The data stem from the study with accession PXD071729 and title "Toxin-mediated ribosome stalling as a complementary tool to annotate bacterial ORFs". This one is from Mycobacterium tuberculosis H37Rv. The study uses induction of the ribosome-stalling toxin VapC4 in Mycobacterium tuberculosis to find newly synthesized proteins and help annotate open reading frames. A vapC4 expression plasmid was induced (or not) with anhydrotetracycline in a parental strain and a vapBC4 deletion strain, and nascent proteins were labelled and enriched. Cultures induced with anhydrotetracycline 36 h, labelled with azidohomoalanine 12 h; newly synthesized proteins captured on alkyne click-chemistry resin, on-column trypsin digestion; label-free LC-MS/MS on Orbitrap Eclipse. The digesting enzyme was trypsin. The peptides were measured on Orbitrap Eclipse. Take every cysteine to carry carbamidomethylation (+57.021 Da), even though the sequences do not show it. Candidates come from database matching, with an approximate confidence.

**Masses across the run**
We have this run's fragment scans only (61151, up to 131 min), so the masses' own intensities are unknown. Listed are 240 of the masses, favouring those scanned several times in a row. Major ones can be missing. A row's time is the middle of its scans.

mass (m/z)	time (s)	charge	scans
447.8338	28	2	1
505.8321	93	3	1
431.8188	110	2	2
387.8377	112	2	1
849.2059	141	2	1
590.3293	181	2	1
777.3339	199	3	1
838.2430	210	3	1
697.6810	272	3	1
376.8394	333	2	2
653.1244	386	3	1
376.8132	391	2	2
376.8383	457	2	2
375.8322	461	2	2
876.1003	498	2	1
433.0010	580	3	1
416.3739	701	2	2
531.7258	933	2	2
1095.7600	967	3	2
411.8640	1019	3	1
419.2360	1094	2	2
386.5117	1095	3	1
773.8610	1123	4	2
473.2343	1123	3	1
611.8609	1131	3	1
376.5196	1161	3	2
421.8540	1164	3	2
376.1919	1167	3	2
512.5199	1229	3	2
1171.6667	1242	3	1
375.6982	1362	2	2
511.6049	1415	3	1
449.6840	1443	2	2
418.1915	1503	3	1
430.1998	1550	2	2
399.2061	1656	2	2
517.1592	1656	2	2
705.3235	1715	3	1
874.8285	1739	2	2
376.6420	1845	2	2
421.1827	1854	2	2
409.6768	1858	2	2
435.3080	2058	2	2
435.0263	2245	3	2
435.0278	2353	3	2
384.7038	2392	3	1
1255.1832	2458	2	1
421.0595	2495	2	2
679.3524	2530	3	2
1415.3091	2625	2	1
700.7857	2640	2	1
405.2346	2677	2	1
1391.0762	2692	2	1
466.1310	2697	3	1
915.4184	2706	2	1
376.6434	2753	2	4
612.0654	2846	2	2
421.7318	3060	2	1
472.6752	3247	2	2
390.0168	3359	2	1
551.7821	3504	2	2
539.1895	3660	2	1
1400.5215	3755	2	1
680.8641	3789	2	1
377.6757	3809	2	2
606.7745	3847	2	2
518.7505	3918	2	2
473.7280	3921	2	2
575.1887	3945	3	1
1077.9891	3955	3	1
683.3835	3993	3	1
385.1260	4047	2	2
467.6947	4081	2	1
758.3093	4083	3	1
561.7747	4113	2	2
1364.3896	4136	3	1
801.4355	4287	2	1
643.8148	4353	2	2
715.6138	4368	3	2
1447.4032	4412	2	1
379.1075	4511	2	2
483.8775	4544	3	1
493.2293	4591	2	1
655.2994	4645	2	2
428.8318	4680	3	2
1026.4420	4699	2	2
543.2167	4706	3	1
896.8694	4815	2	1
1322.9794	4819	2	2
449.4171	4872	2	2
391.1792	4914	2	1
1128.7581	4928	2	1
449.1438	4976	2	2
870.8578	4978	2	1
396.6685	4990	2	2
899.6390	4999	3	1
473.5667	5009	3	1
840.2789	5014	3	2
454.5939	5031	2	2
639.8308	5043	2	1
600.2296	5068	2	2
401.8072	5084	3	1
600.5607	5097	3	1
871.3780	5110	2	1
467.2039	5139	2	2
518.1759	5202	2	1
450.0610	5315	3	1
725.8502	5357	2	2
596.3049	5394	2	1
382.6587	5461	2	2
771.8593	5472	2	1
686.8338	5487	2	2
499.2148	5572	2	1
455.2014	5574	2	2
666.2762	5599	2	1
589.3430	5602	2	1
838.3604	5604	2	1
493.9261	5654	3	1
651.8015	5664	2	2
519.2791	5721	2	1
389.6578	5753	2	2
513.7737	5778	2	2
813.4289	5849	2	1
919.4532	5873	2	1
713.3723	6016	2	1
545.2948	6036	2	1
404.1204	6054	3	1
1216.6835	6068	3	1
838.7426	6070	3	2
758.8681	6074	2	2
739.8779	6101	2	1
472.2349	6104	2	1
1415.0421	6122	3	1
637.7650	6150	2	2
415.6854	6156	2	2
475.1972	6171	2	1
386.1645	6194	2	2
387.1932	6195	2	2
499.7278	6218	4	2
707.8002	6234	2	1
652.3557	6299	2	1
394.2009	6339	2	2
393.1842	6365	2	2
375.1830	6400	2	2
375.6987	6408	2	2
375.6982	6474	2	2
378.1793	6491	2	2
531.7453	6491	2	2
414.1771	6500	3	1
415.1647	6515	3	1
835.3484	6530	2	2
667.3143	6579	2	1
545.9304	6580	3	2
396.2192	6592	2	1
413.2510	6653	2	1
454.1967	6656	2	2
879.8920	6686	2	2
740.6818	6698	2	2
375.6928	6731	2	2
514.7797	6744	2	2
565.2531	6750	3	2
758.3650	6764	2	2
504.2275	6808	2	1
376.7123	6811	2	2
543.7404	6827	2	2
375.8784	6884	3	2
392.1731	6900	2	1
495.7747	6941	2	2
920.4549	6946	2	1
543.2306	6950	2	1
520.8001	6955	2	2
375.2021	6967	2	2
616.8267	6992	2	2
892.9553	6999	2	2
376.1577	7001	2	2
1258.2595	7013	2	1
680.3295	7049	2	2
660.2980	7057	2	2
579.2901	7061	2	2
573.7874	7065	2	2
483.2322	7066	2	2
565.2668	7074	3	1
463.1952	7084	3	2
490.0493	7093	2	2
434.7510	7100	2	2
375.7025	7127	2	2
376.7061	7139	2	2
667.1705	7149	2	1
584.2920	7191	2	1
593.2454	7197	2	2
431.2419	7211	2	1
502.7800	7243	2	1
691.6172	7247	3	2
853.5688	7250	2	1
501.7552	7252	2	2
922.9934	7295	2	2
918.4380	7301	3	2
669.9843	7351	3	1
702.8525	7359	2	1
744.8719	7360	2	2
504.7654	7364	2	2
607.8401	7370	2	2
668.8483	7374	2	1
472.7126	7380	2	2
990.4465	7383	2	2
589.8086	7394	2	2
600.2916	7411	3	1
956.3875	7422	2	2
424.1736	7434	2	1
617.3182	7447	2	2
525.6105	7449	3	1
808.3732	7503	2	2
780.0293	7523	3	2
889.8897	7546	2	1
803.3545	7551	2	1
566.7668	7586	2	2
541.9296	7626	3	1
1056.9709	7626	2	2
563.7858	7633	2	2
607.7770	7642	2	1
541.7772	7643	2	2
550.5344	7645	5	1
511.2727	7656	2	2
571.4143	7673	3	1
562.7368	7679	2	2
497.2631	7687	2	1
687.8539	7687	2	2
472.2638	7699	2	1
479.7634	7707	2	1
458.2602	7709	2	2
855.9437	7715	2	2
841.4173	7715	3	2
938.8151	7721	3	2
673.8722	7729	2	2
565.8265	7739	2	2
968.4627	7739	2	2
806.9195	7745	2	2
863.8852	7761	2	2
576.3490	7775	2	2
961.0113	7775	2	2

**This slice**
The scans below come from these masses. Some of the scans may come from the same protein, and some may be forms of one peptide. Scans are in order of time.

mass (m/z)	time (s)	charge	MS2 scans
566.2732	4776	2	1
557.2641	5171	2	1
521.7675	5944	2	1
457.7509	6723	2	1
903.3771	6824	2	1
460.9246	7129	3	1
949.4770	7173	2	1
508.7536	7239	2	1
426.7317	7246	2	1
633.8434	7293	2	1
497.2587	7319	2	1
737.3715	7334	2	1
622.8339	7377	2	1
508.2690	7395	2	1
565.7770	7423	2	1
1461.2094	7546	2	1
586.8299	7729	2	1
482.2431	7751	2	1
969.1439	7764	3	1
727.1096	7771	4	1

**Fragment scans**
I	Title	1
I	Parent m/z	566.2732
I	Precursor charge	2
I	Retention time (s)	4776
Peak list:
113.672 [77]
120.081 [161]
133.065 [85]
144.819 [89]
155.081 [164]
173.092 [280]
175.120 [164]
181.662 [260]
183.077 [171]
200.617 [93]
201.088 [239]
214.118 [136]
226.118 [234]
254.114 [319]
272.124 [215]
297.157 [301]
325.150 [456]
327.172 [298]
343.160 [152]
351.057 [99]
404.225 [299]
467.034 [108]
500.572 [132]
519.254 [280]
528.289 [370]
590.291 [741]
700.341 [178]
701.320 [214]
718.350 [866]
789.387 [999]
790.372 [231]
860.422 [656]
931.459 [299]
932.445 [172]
Peptide: EAAAAQADTQR
Probability correct: 99%
From: Conserved alanine and glycine and valine rich protein (Rv2696c, I6XF31)
Matched peaks: 789.387 y7; 718.350 y6; 590.291 y5; 860.422 y8; 325.150 b4-H2O; 254.114 b3-H2O; 931.459 y9; 404.225 y3; 519.254 y4; 173.092 a2; 201.088 b2; 272.124 b3; 701.320 y6-NH3; 700.341 y6-H2O; 183.077 b2-H2O; 175.120 y1; 343.160 b4; 214.118 internal AAA

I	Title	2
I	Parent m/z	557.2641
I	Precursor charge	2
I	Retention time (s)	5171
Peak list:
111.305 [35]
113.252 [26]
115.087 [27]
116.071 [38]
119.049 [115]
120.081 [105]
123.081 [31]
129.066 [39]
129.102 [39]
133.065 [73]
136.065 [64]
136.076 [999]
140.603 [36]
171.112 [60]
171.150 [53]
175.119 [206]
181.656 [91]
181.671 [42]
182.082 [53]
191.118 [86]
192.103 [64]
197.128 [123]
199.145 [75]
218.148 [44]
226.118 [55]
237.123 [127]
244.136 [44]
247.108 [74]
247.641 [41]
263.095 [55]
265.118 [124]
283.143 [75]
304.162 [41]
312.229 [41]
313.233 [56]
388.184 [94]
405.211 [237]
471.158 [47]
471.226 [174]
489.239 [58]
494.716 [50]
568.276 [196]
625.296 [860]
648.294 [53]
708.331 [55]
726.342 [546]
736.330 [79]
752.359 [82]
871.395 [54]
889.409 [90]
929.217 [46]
Peptide: [-17.0265]-QIYTGYTER
Probability correct: 99%
From: Citrate synthase 1 (gltA2, P9WPD5)
Matched peaks: 136.076 imm Y; 625.296 y5; 726.342 y6; 405.211 y3; 175.119 y1; 568.276 y4; 471.226 b4-H2O; 237.123 internal YT-CO; 265.118 internal YT; 197.128 a2; 388.184 b3; 889.409 y7; 247.108 internal YT-H2O; 489.239 b4; 708.331 y6-H2O; 871.395 y7-H2O; 304.162 y2

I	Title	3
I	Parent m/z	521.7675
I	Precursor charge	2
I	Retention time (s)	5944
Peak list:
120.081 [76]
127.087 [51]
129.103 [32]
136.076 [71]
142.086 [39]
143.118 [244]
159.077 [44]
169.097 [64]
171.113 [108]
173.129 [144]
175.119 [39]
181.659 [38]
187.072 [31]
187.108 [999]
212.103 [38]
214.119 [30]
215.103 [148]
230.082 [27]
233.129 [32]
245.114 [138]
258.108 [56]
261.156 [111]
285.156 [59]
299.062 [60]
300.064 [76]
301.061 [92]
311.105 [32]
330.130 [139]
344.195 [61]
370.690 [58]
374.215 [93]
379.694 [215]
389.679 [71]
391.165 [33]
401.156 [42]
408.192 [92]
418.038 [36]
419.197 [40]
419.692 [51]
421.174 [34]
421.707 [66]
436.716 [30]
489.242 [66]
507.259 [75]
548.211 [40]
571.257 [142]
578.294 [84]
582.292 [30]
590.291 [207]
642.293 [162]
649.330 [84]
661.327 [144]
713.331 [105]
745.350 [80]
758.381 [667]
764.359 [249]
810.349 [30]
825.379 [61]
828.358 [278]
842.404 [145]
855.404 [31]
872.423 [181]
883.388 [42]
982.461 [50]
Peptide: AVNPATDAQR
Probability correct: 99%
From: Branched-chain-amino-acid aminotransferase (ilvE, P9WQ75)
Matched peaks: 758.381 y7; 143.118 a2; 379.694 y7^2; 590.291 y5; 872.423 y8; 661.327 y6; 171.113 b2; 374.215 y3; 489.242 y4; 285.156 b3; 370.690 y7-H2O^2; 175.119 y1; 855.404 y8-NH3; 436.716 y8^2
Likely interfering peptide: DVDAAYM[+15.9949]NK/2 at m/z 521.73, with 215.103 b2; 261.156 y2; 330.130 b3; 408.192 y3; 571.257 y4; 642.293 y5; 713.331 y6; 828.358 y7

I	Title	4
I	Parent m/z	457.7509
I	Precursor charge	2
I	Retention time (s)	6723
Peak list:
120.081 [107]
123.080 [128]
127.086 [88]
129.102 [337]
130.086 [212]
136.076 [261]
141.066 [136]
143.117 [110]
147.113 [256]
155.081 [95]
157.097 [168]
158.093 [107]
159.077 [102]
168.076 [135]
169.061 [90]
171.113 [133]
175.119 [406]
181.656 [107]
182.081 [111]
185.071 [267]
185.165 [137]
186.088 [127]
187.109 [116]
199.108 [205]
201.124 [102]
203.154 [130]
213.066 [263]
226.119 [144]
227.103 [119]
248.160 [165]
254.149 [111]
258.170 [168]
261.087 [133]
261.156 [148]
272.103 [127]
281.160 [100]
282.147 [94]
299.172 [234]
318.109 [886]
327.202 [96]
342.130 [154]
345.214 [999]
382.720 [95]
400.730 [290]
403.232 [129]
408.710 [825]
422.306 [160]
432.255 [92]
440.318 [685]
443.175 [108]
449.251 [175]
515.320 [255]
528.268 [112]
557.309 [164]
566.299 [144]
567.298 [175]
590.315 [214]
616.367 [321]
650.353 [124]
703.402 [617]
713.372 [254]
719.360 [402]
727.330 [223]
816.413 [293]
Peptide: GGPSTGLPTK
Probability correct: 99%
From: 2-oxoglutarate oxidoreductase subunit KorA (korA, O53182)
Matched peaks: 345.214 y3; 703.402 y7; 129.102 y1-H2O; 616.367 y6; 400.730 y8^2; 147.113 y1; 515.320 y5; 130.086 y1-NH3; 248.160 y2; 327.202 y3-H2O

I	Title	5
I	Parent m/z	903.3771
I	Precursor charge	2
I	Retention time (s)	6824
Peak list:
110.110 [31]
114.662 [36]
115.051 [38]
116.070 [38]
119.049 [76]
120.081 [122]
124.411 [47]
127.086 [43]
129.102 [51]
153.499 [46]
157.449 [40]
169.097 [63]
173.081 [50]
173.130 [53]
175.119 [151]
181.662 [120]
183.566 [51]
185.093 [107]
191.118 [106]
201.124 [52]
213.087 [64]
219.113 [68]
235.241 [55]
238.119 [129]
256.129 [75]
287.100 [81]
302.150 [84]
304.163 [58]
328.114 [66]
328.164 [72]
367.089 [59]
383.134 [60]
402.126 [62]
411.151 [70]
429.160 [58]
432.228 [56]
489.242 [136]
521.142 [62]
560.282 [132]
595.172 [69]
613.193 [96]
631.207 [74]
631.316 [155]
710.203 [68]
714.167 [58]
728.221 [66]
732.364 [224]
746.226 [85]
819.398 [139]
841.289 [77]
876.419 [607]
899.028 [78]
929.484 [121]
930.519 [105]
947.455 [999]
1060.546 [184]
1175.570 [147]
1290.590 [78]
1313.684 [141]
Peptide: GGGGGDDDDIAGSTAAGQER
Probability correct: 99%
From: Prokaryotic ubiquitin-like protein Pup (pup, P9WHN5)
Matched peaks: 947.455 y10; 876.419 y9; 732.364 y7; 1060.546 y11; 631.316 y6; 175.119 y1; 1175.570 y12; 819.398 y8; 489.242 y4; 560.282 y5; 613.193 b8-H2O; 746.226 b9; 287.100 internal GGGD; 1290.590 y13; 841.289 b10-H2O; 631.207 b8; 328.164 internal AAGQ; 728.221 b9-H2O; 383.134 b6-H2O; 304.163 y2; 432.228 y3; 115.051 b2

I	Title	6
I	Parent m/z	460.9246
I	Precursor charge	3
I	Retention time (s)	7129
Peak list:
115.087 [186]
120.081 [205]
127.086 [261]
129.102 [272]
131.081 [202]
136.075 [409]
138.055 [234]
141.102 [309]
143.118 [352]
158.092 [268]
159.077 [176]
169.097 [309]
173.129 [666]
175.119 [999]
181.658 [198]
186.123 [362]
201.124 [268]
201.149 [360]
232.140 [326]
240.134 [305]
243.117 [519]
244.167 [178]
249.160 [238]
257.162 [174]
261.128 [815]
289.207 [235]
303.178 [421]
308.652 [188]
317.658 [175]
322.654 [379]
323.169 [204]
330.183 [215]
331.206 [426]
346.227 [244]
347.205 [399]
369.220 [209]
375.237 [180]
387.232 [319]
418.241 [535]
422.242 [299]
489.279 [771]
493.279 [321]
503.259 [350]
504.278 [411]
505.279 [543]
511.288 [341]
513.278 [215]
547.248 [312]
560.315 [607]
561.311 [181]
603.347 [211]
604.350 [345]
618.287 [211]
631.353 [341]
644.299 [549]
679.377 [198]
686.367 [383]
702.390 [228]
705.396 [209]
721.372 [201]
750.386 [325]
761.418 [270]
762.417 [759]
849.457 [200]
Peptide: APAATVPAAAAAAATR
Probability correct: 99%
From: PPE family protein PPE4 (PPE4, P9WI43)
Matched peaks: 175.119 y1; 489.279 y5; 560.315 y6; 418.241 y4; 347.205 y3; 511.288 b6; 631.353 y7; 493.279 b6-H2O; 141.102 a2; 169.097 b2; 240.134 b3; 158.092 y1-NH3; 702.390 y8; 679.377 b8
Likely interfering peptide: ASGTVESLR/2 at m/z 460.25, with 159.077 b2; 375.237 y3; 504.278 y4; 603.347 y5; 761.418 y7

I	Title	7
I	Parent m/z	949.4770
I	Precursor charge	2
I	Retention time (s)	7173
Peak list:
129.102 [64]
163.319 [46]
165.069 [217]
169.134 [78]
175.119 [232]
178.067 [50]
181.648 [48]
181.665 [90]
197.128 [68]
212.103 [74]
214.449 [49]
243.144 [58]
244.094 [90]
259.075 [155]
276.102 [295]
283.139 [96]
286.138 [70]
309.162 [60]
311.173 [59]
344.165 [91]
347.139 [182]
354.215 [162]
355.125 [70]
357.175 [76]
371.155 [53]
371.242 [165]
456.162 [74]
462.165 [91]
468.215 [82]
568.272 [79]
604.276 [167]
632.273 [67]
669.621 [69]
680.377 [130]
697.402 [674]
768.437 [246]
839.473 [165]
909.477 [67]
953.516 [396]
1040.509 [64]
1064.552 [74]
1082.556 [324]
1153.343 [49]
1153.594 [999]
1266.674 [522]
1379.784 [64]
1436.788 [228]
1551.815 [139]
Peptide: M[+15.9949]QADGLIAENAAPAGTPVR
Probability correct: 99%
From: Conserved protein (Rv0047c, P71704)
Matched peaks: 1153.594 y12; 697.402 y7; 1266.674 y13; 953.516 y10; 1082.556 y11; 276.102 b2; 768.437 y8; 175.119 y1; 1436.788 y15; 347.139 b3; 604.276 a6; 371.242 y3; 839.473 y9; 354.215 y3-NH3; 259.075 b2-NH3; 1551.815 y16; 680.377 y7-NH3; 283.139 b3-CH4SO; 462.165 b4; 244.094 internal EN; 568.272 b6-CH4SO; 169.134 internal PV-CO; 357.175 internal ADGL; 1064.552 y11-H2O; 212.103 b2-CH4SO; 286.138 internal DGL; 197.128 internal PV; 632.273 b6; 311.173 internal AAPA

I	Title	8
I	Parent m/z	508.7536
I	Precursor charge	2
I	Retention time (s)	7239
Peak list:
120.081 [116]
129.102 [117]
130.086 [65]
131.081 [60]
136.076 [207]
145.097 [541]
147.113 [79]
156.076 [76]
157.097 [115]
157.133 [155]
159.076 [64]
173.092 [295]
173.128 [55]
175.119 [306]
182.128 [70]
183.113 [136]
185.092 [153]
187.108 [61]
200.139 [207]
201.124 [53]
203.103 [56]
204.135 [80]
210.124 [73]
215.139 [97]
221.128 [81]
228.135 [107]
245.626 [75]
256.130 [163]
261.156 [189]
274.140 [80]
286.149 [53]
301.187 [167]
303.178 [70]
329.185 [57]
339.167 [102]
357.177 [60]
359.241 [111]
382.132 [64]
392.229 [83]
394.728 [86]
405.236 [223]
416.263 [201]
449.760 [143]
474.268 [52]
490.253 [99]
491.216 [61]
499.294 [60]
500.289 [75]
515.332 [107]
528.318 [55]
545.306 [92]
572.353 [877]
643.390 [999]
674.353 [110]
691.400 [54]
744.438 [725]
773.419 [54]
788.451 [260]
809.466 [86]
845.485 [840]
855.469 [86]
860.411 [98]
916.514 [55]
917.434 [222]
Peptide: VGADEADALR
Probability correct: 99%
From: Transcriptional regulator BlaI (blaI, P9WMJ5)
Matched peaks: 175.119 y1; 917.434 y9; 200.139 a3; 129.102 a2; 157.097 b2; 359.241 y3; 674.353 y6; 228.135 b3; 860.411 y8; 545.306 y5; 210.124 b3-H2O; 474.268 y4
Likely interfering peptide: TATTAGVLQR/2 at m/z 509.29, with 173.092 b2; 274.140 b3; 303.178 y2; 416.263 y3; 515.332 y4; 572.353 y5; 643.390 y6; 744.438 y7; 845.485 y8

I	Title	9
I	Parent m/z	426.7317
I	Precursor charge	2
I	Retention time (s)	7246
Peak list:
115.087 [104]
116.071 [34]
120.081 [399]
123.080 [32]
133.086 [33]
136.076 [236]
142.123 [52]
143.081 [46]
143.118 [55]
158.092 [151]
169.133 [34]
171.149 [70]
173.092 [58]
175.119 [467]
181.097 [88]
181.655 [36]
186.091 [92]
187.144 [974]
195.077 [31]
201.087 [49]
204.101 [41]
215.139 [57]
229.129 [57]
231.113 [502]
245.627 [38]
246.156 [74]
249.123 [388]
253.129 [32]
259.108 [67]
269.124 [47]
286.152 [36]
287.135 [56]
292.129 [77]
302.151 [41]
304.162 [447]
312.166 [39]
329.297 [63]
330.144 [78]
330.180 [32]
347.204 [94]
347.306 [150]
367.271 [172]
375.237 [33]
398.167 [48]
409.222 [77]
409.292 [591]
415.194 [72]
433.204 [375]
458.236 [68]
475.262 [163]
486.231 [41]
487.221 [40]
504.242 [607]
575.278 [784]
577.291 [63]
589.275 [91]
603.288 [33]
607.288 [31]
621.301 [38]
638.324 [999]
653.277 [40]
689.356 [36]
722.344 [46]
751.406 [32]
Peptide: TIYQTAR
Probability correct: 99%
From: DNA polymerase III subunit alpha (dnaE1, P9WNT7)
Matched peaks: 638.324 y5; 187.144 a2; 175.119 y1; 136.076 imm Y; 475.262 y4; 158.092 y1-NH3; 347.204 y3; 246.156 y2; 458.236 y4-NH3; 215.139 b2; 229.129 y2-NH3; 621.301 y5-NH3; 751.406 y6; 330.180 y3-NH3
Likely interfering peptide: EFAAEER/2 at m/z 426.20, with 304.162 y2; 433.204 y3; 504.242 y4; 575.278 y5; 722.344 y6

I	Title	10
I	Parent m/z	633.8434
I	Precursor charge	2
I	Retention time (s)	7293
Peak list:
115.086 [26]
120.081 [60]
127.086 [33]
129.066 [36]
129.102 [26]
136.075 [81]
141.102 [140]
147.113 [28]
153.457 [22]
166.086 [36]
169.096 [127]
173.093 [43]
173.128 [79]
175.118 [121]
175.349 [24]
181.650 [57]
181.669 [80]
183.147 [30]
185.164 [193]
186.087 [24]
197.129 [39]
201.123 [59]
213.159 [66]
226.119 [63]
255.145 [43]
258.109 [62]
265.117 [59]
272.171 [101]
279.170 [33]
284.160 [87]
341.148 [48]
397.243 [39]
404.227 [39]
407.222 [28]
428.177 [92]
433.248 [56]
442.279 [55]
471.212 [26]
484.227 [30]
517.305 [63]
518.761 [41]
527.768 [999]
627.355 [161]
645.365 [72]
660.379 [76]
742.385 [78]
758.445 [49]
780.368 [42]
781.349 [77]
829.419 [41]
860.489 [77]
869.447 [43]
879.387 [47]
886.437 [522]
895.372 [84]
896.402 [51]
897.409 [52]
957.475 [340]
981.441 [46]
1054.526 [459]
Peptide: IVPAGSDGQGLPR
Probability correct: 99%
From: Conserved protein (Rv1598c, O06592)
Matched peaks: 527.768 y11^2; 886.437 y9; 1054.526 y11; 957.475 y10; 185.164 a2; 627.355 y6; 141.102 internal PA-CO; 169.096 internal PA; 175.118 y1; 272.171 y2; 428.177 internal PAGSD; 742.385 y7; 213.159 b2; 226.119 internal PAG; 442.279 y4; 255.145 y2-NH3; 518.761 y11-H2O^2; 829.419 y8; 197.129 internal VP; 129.066 internal AG; 186.087 internal GQ

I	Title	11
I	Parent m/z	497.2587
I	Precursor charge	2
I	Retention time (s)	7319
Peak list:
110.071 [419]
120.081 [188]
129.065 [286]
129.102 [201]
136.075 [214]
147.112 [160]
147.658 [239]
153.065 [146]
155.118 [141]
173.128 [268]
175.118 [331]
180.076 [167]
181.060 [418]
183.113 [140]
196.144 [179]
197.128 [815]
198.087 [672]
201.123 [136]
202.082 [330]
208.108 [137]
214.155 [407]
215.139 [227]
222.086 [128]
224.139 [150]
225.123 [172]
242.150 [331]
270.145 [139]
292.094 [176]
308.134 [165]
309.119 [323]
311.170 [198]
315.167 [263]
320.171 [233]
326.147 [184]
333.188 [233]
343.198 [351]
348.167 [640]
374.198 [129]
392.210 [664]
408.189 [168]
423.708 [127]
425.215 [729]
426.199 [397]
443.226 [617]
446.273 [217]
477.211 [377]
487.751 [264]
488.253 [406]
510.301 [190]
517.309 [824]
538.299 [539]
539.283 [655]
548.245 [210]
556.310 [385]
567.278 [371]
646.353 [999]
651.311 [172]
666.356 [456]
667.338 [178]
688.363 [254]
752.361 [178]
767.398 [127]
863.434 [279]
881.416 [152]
Peptide: [-17.0265]-QVHEALSAR
Probability correct: 99%
From: Transcriptional regulator BlaI (blaI, P9WMJ5)
Matched peaks: 646.353 y6; 517.309 y5; 392.210 y7^2; 348.167 b3; 110.071 imm H; 488.253 prec-H2O^2; 477.211 b4; 343.198 internal ALSA; 175.118 y1; 315.167 y6-NH3^2; 333.188 y3; 320.171 a3; 446.273 y4; 548.245 b5; 183.113 a2

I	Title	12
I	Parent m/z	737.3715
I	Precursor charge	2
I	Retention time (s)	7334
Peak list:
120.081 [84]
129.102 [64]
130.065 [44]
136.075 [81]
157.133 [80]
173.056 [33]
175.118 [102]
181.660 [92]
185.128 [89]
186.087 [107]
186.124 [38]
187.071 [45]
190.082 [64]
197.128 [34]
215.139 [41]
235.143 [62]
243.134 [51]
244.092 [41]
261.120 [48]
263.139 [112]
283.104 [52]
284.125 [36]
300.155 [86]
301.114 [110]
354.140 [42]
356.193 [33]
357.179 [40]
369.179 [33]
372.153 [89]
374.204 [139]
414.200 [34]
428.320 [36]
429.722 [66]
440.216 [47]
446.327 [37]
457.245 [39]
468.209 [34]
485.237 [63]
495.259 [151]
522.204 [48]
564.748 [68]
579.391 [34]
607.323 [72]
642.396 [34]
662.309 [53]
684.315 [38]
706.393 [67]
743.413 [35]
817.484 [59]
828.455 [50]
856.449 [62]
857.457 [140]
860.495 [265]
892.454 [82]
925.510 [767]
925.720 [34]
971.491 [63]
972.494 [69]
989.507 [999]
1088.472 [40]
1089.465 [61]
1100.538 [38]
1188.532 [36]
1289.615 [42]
Peptide: IADGQPGEVTM[+15.9949]ALR
Probability correct: 99%
From: Branched-chain-amino-acid aminotransferase (ilvE, P9WQ75)
Matched peaks: 989.507 y9; 925.510 y9-CH4SO; 495.259 y9^2; 301.114 internal DGQ; 175.118 y1; 185.128 b2; 372.153 internal ADGQ; 300.155 b3; 892.454 y8; 157.133 a2; 607.323 y5; 972.494 y9-NH3; 706.393 y6; 485.237 b5; 971.491 y9-H2O; 828.455 y8-CH4SO; 1289.615 y12; 244.092 internal ADG; 357.179 b4; 1100.538 y10-NH3; 284.125 internal PGE; 468.209 b5-NH3; 642.396 y6-CH4SO

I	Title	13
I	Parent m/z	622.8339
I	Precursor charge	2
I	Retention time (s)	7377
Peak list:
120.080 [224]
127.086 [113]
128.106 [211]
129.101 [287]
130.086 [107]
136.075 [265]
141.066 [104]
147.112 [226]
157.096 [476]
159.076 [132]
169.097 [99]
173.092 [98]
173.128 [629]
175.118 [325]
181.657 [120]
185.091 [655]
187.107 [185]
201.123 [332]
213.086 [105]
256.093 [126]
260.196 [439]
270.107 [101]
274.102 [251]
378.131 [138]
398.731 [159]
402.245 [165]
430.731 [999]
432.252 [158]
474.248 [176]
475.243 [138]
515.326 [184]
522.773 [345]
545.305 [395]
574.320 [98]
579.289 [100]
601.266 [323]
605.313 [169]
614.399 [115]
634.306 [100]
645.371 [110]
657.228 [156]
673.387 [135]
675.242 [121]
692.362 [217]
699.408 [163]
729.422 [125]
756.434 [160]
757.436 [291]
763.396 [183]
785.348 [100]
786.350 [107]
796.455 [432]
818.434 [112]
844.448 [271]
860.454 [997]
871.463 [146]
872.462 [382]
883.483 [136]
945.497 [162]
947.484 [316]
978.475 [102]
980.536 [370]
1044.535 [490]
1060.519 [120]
Peptide: VTPSPALM[+15.9949]GDLK
Probability correct: 99%
From: DNA polymerase III subunit alpha (dnaE1, P9WNT7)
Matched peaks: 430.731 y8^2; 860.454 y8; 173.128 a2; 1044.535 y10; 260.196 y2; 796.455 y8-CH4SO; 980.536 y10-CH4SO; 522.773 y10^2; 201.123 b2; 601.266 internal PALM[+15.9949]GD; 947.484 y9; 129.101 y1-H2O; 147.112 y1; 692.362 y6; 763.396 y7; 474.248 y9^2; 398.731 y8-CH4SO^2; 883.483 y9-CH4SO; 130.086 y1-NH3

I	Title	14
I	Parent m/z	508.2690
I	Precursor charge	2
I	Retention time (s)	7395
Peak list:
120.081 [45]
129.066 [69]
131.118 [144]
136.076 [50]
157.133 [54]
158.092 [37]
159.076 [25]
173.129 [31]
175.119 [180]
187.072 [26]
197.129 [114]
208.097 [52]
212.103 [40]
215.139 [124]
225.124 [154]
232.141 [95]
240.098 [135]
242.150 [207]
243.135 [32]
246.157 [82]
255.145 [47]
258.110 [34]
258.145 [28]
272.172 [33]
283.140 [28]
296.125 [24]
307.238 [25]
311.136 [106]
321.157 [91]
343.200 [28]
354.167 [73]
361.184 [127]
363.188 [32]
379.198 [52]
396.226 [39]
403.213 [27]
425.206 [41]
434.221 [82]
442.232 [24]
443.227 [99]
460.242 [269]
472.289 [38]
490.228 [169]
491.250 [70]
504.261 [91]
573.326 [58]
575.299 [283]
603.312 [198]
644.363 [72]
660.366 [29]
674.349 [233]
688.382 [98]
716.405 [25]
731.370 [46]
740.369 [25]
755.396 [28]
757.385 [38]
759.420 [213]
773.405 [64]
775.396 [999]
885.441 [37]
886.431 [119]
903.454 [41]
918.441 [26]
Peptide: ELEALPSEK
Probability correct: 99%
From: NAD-specific glutamate dehydrogenase (gdh, O53203)
Matched peaks: 460.242 y4; 225.124 b2-H2O; 215.139 a2; 354.167 b3-H2O; 644.363 y6; 773.405 y7; 573.326 y5; 425.206 b4-H2O; 243.135 b2; 363.188 y3; 755.396 y7-H2O; 258.145 y2-H2O; 442.232 y4-H2O
Likely interfering peptide: LQTALEEGR/2 at m/z 508.77, with 175.119 y1; 232.141 y2; 242.150 b2; 343.200 b3; 361.184 y3; 490.228 y4; 603.312 y5; 674.349 y6; 775.396 y7; 903.454 y8

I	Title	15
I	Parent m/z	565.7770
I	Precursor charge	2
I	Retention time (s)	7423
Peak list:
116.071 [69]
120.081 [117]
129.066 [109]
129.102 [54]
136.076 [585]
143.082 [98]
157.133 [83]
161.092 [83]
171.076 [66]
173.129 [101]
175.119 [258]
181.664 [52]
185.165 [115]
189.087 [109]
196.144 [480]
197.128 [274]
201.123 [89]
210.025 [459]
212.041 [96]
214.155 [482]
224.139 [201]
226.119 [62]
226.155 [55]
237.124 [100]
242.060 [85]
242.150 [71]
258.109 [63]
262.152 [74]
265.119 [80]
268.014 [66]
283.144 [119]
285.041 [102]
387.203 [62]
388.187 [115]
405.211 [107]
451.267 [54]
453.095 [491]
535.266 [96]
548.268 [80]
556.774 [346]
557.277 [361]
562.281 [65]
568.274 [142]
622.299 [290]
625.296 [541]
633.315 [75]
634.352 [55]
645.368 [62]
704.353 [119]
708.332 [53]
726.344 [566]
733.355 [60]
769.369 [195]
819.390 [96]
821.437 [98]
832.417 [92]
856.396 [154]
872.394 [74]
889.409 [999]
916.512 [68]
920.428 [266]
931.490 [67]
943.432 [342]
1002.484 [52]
Relative to scan 2, the neutral mass is about 17.03 Da heavier. Shared peaks include that scan's y1, y4, y5 and y7. Moved by the same mass: that scan's b3 to 405.211.
Peptide: QIYTGYTER
Probability correct: 99%
From: Citrate synthase 1 (gltA2, P9WPD5)
Matched peaks: 889.409 y7; 136.076 imm Y; 726.344 b6; 625.296 y5; 214.155 a2; 557.277 prec-H2O^2 isotope; 556.774 prec-H2O^2; 175.119 y1; 224.139 b2-H2O; 568.274 y4; 388.187 b3-NH3; 405.211 b3; 237.124 internal YT-CO; 265.119 internal YT; 872.394 y7-NH3; 242.150 b2; 387.203 b3-H2O; 708.332 b6-H2O; 1002.484 y8
Likely interfering peptide: STSSFSCLSR/2 at m/z 566.26, with 189.087 b2; 262.152 y2; 535.266 y4; 622.299 y5; 769.369 y6; 856.396 y7; 943.432 y8

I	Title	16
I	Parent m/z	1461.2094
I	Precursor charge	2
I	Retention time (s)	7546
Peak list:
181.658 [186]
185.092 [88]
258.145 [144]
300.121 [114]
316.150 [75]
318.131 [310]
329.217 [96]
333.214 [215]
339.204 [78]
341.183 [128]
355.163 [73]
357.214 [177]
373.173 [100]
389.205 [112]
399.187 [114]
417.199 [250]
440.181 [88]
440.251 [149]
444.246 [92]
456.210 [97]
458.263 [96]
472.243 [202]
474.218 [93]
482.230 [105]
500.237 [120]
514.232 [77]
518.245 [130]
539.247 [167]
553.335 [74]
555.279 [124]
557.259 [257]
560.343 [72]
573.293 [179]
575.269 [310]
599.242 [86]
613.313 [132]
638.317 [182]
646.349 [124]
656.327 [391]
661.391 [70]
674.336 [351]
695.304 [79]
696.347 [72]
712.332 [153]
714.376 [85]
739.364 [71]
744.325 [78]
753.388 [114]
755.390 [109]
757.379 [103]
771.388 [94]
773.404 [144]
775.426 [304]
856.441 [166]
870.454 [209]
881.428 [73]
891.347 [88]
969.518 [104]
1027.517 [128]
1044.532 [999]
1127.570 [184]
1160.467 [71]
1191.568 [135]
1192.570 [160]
Peptide: TTDVTGVVTLPEGTEMVM[+15.9949]PGDNTNISVK
Probability correct: 85%
Also possible: something unlisted (15%)
From: Elongation factor Tu (tuf, P9WNN1)
Matched peaks: 1044.532 y10; 656.327 b7-H2O; 674.336 b7; 575.269 b6; 318.131 b3; 775.426 y7; 557.259 b6-H2O; 417.199 b4; 333.214 y3; 1127.570 y11-CH4SO; 357.214 internal VTGV; 856.441 b9-H2O; 1192.570 y11 isotope; 773.404 b8; 258.145 internal VTG; 1191.568 y11; 518.245 b5; 500.237 b5-H2O; 399.187 b4-H2O; 300.121 b3-H2O; 389.205 a4; 755.390 b8-H2O; 969.518 b10-H2O; 373.173 internal DVTG; 185.092 b2-H2O; 599.242 internal PGDNTN; 316.150 internal TDV; 560.343 y5; 661.391 y6

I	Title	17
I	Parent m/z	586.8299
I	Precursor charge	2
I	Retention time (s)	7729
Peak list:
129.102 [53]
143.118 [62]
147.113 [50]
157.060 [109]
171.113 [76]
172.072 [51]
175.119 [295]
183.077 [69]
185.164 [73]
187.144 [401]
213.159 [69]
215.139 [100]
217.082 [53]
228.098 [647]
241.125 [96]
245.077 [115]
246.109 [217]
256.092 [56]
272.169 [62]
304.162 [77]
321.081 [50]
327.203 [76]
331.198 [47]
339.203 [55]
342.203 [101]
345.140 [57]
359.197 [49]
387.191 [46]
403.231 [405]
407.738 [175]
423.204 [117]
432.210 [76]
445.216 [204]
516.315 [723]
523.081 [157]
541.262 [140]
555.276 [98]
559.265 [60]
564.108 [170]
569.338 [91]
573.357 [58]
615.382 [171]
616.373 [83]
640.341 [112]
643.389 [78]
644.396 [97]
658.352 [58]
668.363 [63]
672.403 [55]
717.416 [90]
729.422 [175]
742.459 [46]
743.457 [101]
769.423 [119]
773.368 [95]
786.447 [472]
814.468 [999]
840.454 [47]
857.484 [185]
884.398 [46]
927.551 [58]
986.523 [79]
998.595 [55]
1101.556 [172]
Peptide: SSALPTGVEALK
Probability correct: 99%
From: Probable cold shock-like protein B CspB (cspB, I6WZM9)
Matched peaks: 814.468 y8; 228.098 b3-H2O; 246.109 b3; 407.738 y8^2; 157.060 b2-H2O; 555.276 internal PTGVEA; 717.416 y7; 616.373 y6; 927.551 y9; 998.595 y10; 129.102 y1-H2O; 147.113 y1; 359.197 b4; 331.198 a4; 387.191 internal TGVE
Likely interfering peptide: TLGTDAVDEAGNVIVER/3 at m/z 586.97, with 175.119 y1; 215.139 b2; 304.162 y2; 403.231 y3; 516.315 y4; 615.382 y5; 729.422 y6; 773.368 b8; 786.447 y7; 857.484 y8; 986.523 y9; 1101.556 y10

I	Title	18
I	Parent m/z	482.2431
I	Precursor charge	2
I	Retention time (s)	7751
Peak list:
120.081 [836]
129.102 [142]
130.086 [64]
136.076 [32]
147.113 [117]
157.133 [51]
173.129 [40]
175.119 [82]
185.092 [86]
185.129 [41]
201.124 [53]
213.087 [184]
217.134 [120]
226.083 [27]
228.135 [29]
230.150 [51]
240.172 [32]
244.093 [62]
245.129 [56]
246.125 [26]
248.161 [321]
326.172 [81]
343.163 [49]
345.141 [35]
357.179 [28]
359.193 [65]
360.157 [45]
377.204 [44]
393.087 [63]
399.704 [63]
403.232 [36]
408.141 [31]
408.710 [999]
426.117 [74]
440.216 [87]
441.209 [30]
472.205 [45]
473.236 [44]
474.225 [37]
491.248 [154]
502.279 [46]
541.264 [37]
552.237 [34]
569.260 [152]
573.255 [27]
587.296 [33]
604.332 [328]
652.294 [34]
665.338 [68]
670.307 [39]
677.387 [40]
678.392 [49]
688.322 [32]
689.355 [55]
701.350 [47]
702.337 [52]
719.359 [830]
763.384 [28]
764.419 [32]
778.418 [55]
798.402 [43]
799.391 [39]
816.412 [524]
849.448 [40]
Peptide: FPDLNETK
Probability correct: 99%
From: Elongation factor Tu (tuf, P9WNN1)
Matched peaks: 408.710 y7^2; 120.081 imm F; 719.359 y6; 816.412 y7; 604.332 y5; 248.161 y2; 213.087 internal PD; 491.248 y4; 569.260 internal PDLNE; 129.102 y1-H2O; 217.134 a2; 147.113 y1; 440.216 internal PDLN; 185.092 internal PD-CO; 326.172 internal PDL; 359.193 y3-H2O; 130.086 y1-NH3; 399.704 y7-H2O^2; 244.093 internal NE; 245.129 b2; 702.337 y6-NH3; 230.150 y2-H2O; 343.163 internal DLN; 701.350 y6-H2O; 360.157 b3; 472.205 internal DLNE; 377.204 y3; 473.236 b4; 798.402 y7-H2O; 670.307 internal PDLNET; 799.391 y7-NH3; 474.225 y4-NH3; 345.141 internal NET; 228.135 internal LN; 357.179 internal LNE; 226.083 internal NE-H2O; 246.125 y4^2

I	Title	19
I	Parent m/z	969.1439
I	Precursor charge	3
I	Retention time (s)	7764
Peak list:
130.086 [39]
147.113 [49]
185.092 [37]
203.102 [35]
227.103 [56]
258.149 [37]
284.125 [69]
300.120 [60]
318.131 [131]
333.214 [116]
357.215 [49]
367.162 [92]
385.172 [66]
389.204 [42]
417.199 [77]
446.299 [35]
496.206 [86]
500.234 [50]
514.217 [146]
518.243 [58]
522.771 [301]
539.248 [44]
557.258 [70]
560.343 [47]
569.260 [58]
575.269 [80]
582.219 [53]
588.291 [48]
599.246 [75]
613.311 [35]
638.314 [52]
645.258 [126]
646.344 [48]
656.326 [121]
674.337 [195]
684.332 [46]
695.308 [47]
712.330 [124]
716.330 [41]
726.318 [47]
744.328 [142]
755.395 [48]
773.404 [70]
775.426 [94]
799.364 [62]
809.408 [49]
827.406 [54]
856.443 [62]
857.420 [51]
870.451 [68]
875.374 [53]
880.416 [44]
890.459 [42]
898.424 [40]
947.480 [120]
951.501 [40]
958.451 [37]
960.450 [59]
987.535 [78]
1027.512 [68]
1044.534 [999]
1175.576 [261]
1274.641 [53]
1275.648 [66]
Compared with scan 16, the neutral mass is about 15.99 Da lighter. Shared peaks include scan 16's b5, b6, b7, b8, y3, y5, y7 and y10. Moved by the same mass: scan 16's y11 to 1175.576.
Peptide: TTDVTGVVTLPEGTEMVMPGDNTNISVK
Probability correct: 99%
From: Elongation factor Tu (tuf, P9WNN1)
Matched peaks: 1044.534 y10; 522.771 y10^2; 1175.576 y11; 674.337 b7; 514.217 internal PEGTE; 318.131 b3; 645.258 internal PEGTEM; 656.326 b7-H2O; 947.480 y9; 333.214 y3; 775.426 y7; 575.269 b6; 987.535 b10; 417.199 b4; 599.246 internal PGDNTN; 773.404 b8; 557.258 b6-H2O; 284.125 internal PEG; 1027.512 y10-NH3; 1275.648 y12 isotope; 385.172 internal PEGT; 856.443 b9-H2O; 300.120 b3-H2O; 518.243 b5; 227.103 internal PE; 1274.641 y12; 500.234 b5-H2O; 357.215 internal VTGV; 147.113 y1; 646.344 a7; 588.291 y11^2; 755.395 b8-H2O; 560.343 y5; 890.459 y8; 389.204 a4; 130.086 y1-NH3; 185.092 b2-H2O; 203.102 b2; 446.299 y4

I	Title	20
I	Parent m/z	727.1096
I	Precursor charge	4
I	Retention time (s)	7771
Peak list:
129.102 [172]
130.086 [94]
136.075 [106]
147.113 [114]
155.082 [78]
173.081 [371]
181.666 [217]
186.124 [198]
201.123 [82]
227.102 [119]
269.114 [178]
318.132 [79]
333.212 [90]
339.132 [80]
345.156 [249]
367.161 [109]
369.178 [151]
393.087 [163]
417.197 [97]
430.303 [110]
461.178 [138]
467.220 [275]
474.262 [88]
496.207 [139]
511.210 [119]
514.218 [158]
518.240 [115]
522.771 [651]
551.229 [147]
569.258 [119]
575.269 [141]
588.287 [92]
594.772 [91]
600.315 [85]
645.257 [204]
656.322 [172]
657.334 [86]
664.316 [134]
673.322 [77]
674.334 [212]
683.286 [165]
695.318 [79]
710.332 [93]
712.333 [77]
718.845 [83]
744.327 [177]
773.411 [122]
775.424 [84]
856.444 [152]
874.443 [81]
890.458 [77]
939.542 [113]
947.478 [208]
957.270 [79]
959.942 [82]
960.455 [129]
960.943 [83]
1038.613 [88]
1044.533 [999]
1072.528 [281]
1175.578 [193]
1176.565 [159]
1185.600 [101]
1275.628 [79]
The same neutral mass as scan 19, at another charge and at about the same time. The peaks in common include scan 19's y3, y7, y8, y9, y10, y10^2, y11 and y11^2.
Peptide: TTDVTGVVTLPEGTEMVMPGDNTNISVK
Probability correct: 99%
From: Elongation factor Tu (tuf, P9WNN1)
Matched peaks: 1044.533 y10; 522.771 y10^2; 674.334 b7; 947.478 y9; 645.257 internal PEGTEM; 1175.578 y11; 129.102 y1-H2O; 656.322 b7-H2O; 514.218 internal PEGTE; 856.444 b9-H2O; 575.269 b6; 773.411 b8; 227.102 internal PE; 518.240 b5; 147.113 y1; 1185.600 y23-H2O^2; 417.197 b4; 130.086 y1-NH3; 588.287 y11^2; 333.212 y3; 775.424 y7; 201.123 internal VT; 959.942 y18^2; 874.443 b9; 318.132 b3; 155.082 internal PG; 890.458 y8

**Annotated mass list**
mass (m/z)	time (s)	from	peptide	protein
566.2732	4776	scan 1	EAAAAQADTQR	Conserved alanine and glycine and valine rich protein (I6XF31)
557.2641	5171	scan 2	[-17.0265]-QIYTGYTER	gltA2
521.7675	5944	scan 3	AVNPATDAQR	ilvE
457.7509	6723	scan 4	GGPSTGLPTK	korA
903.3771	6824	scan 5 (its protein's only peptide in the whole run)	GGGGGDDDDIAGSTAAGQER	pup (rests on one peptide)
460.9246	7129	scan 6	APAATVPAAAAAAATR	PPE4
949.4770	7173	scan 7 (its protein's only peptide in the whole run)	M[+15.9949]QADGLIAENAAPAGTPVR	Conserved protein (P71704) (rests on one peptide)
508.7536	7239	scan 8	VGADEADALR	blaI
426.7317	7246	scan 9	TIYQTAR	dnaE1
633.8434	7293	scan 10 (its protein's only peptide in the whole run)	IVPAGSDGQGLPR	Conserved protein (O06592) (rests on one peptide)
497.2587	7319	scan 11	[-17.0265]-QVHEALSAR	blaI
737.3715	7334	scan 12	IADGQPGEVTM[+15.9949]ALR	ilvE
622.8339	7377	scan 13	VTPSPALM[+15.9949]GDLK	dnaE1
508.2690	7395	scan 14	ELEALPSEK	gdh
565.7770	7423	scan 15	QIYTGYTER	gltA2
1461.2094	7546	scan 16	TTDVTGVVTLPEGTEMVM[+15.9949]PGDNTNISVK	tuf
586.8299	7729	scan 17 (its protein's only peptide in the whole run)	SSALPTGVEALK	cspB (rests on one peptide)
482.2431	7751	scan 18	FPDLNETK	tuf
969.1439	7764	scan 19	TTDVTGVVTLPEGTEMVMPGDNTNISVK	tuf
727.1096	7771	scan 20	TTDVTGVVTLPEGTEMVMPGDNTNISVK	tuf

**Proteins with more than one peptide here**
- Scans 3 and 12: 2 peptides of Branched-chain-amino-acid aminotransferase (ilvE, P9WQ75). These scans cover residues 13-22 and 333-346 of its 368 residues.
- Scans 8 and 11: 2 peptides of Transcriptional regulator BlaI (blaI, P9WMJ5). These scans cover residues 29-37 and 107-116 of its 138 residues.
- Scans 9 and 13: 2 peptides of DNA polymerase III subunit alpha (dnaE1, P9WNT7). These scans cover residues 525-531 and 1163-1174 of its 1184 residues.
- Scans 16, 18, 19 and 20: 2 peptides of Elongation factor Tu (tuf, P9WNN1). These scans cover residues 40-47 and 337-364 of its 396 residues.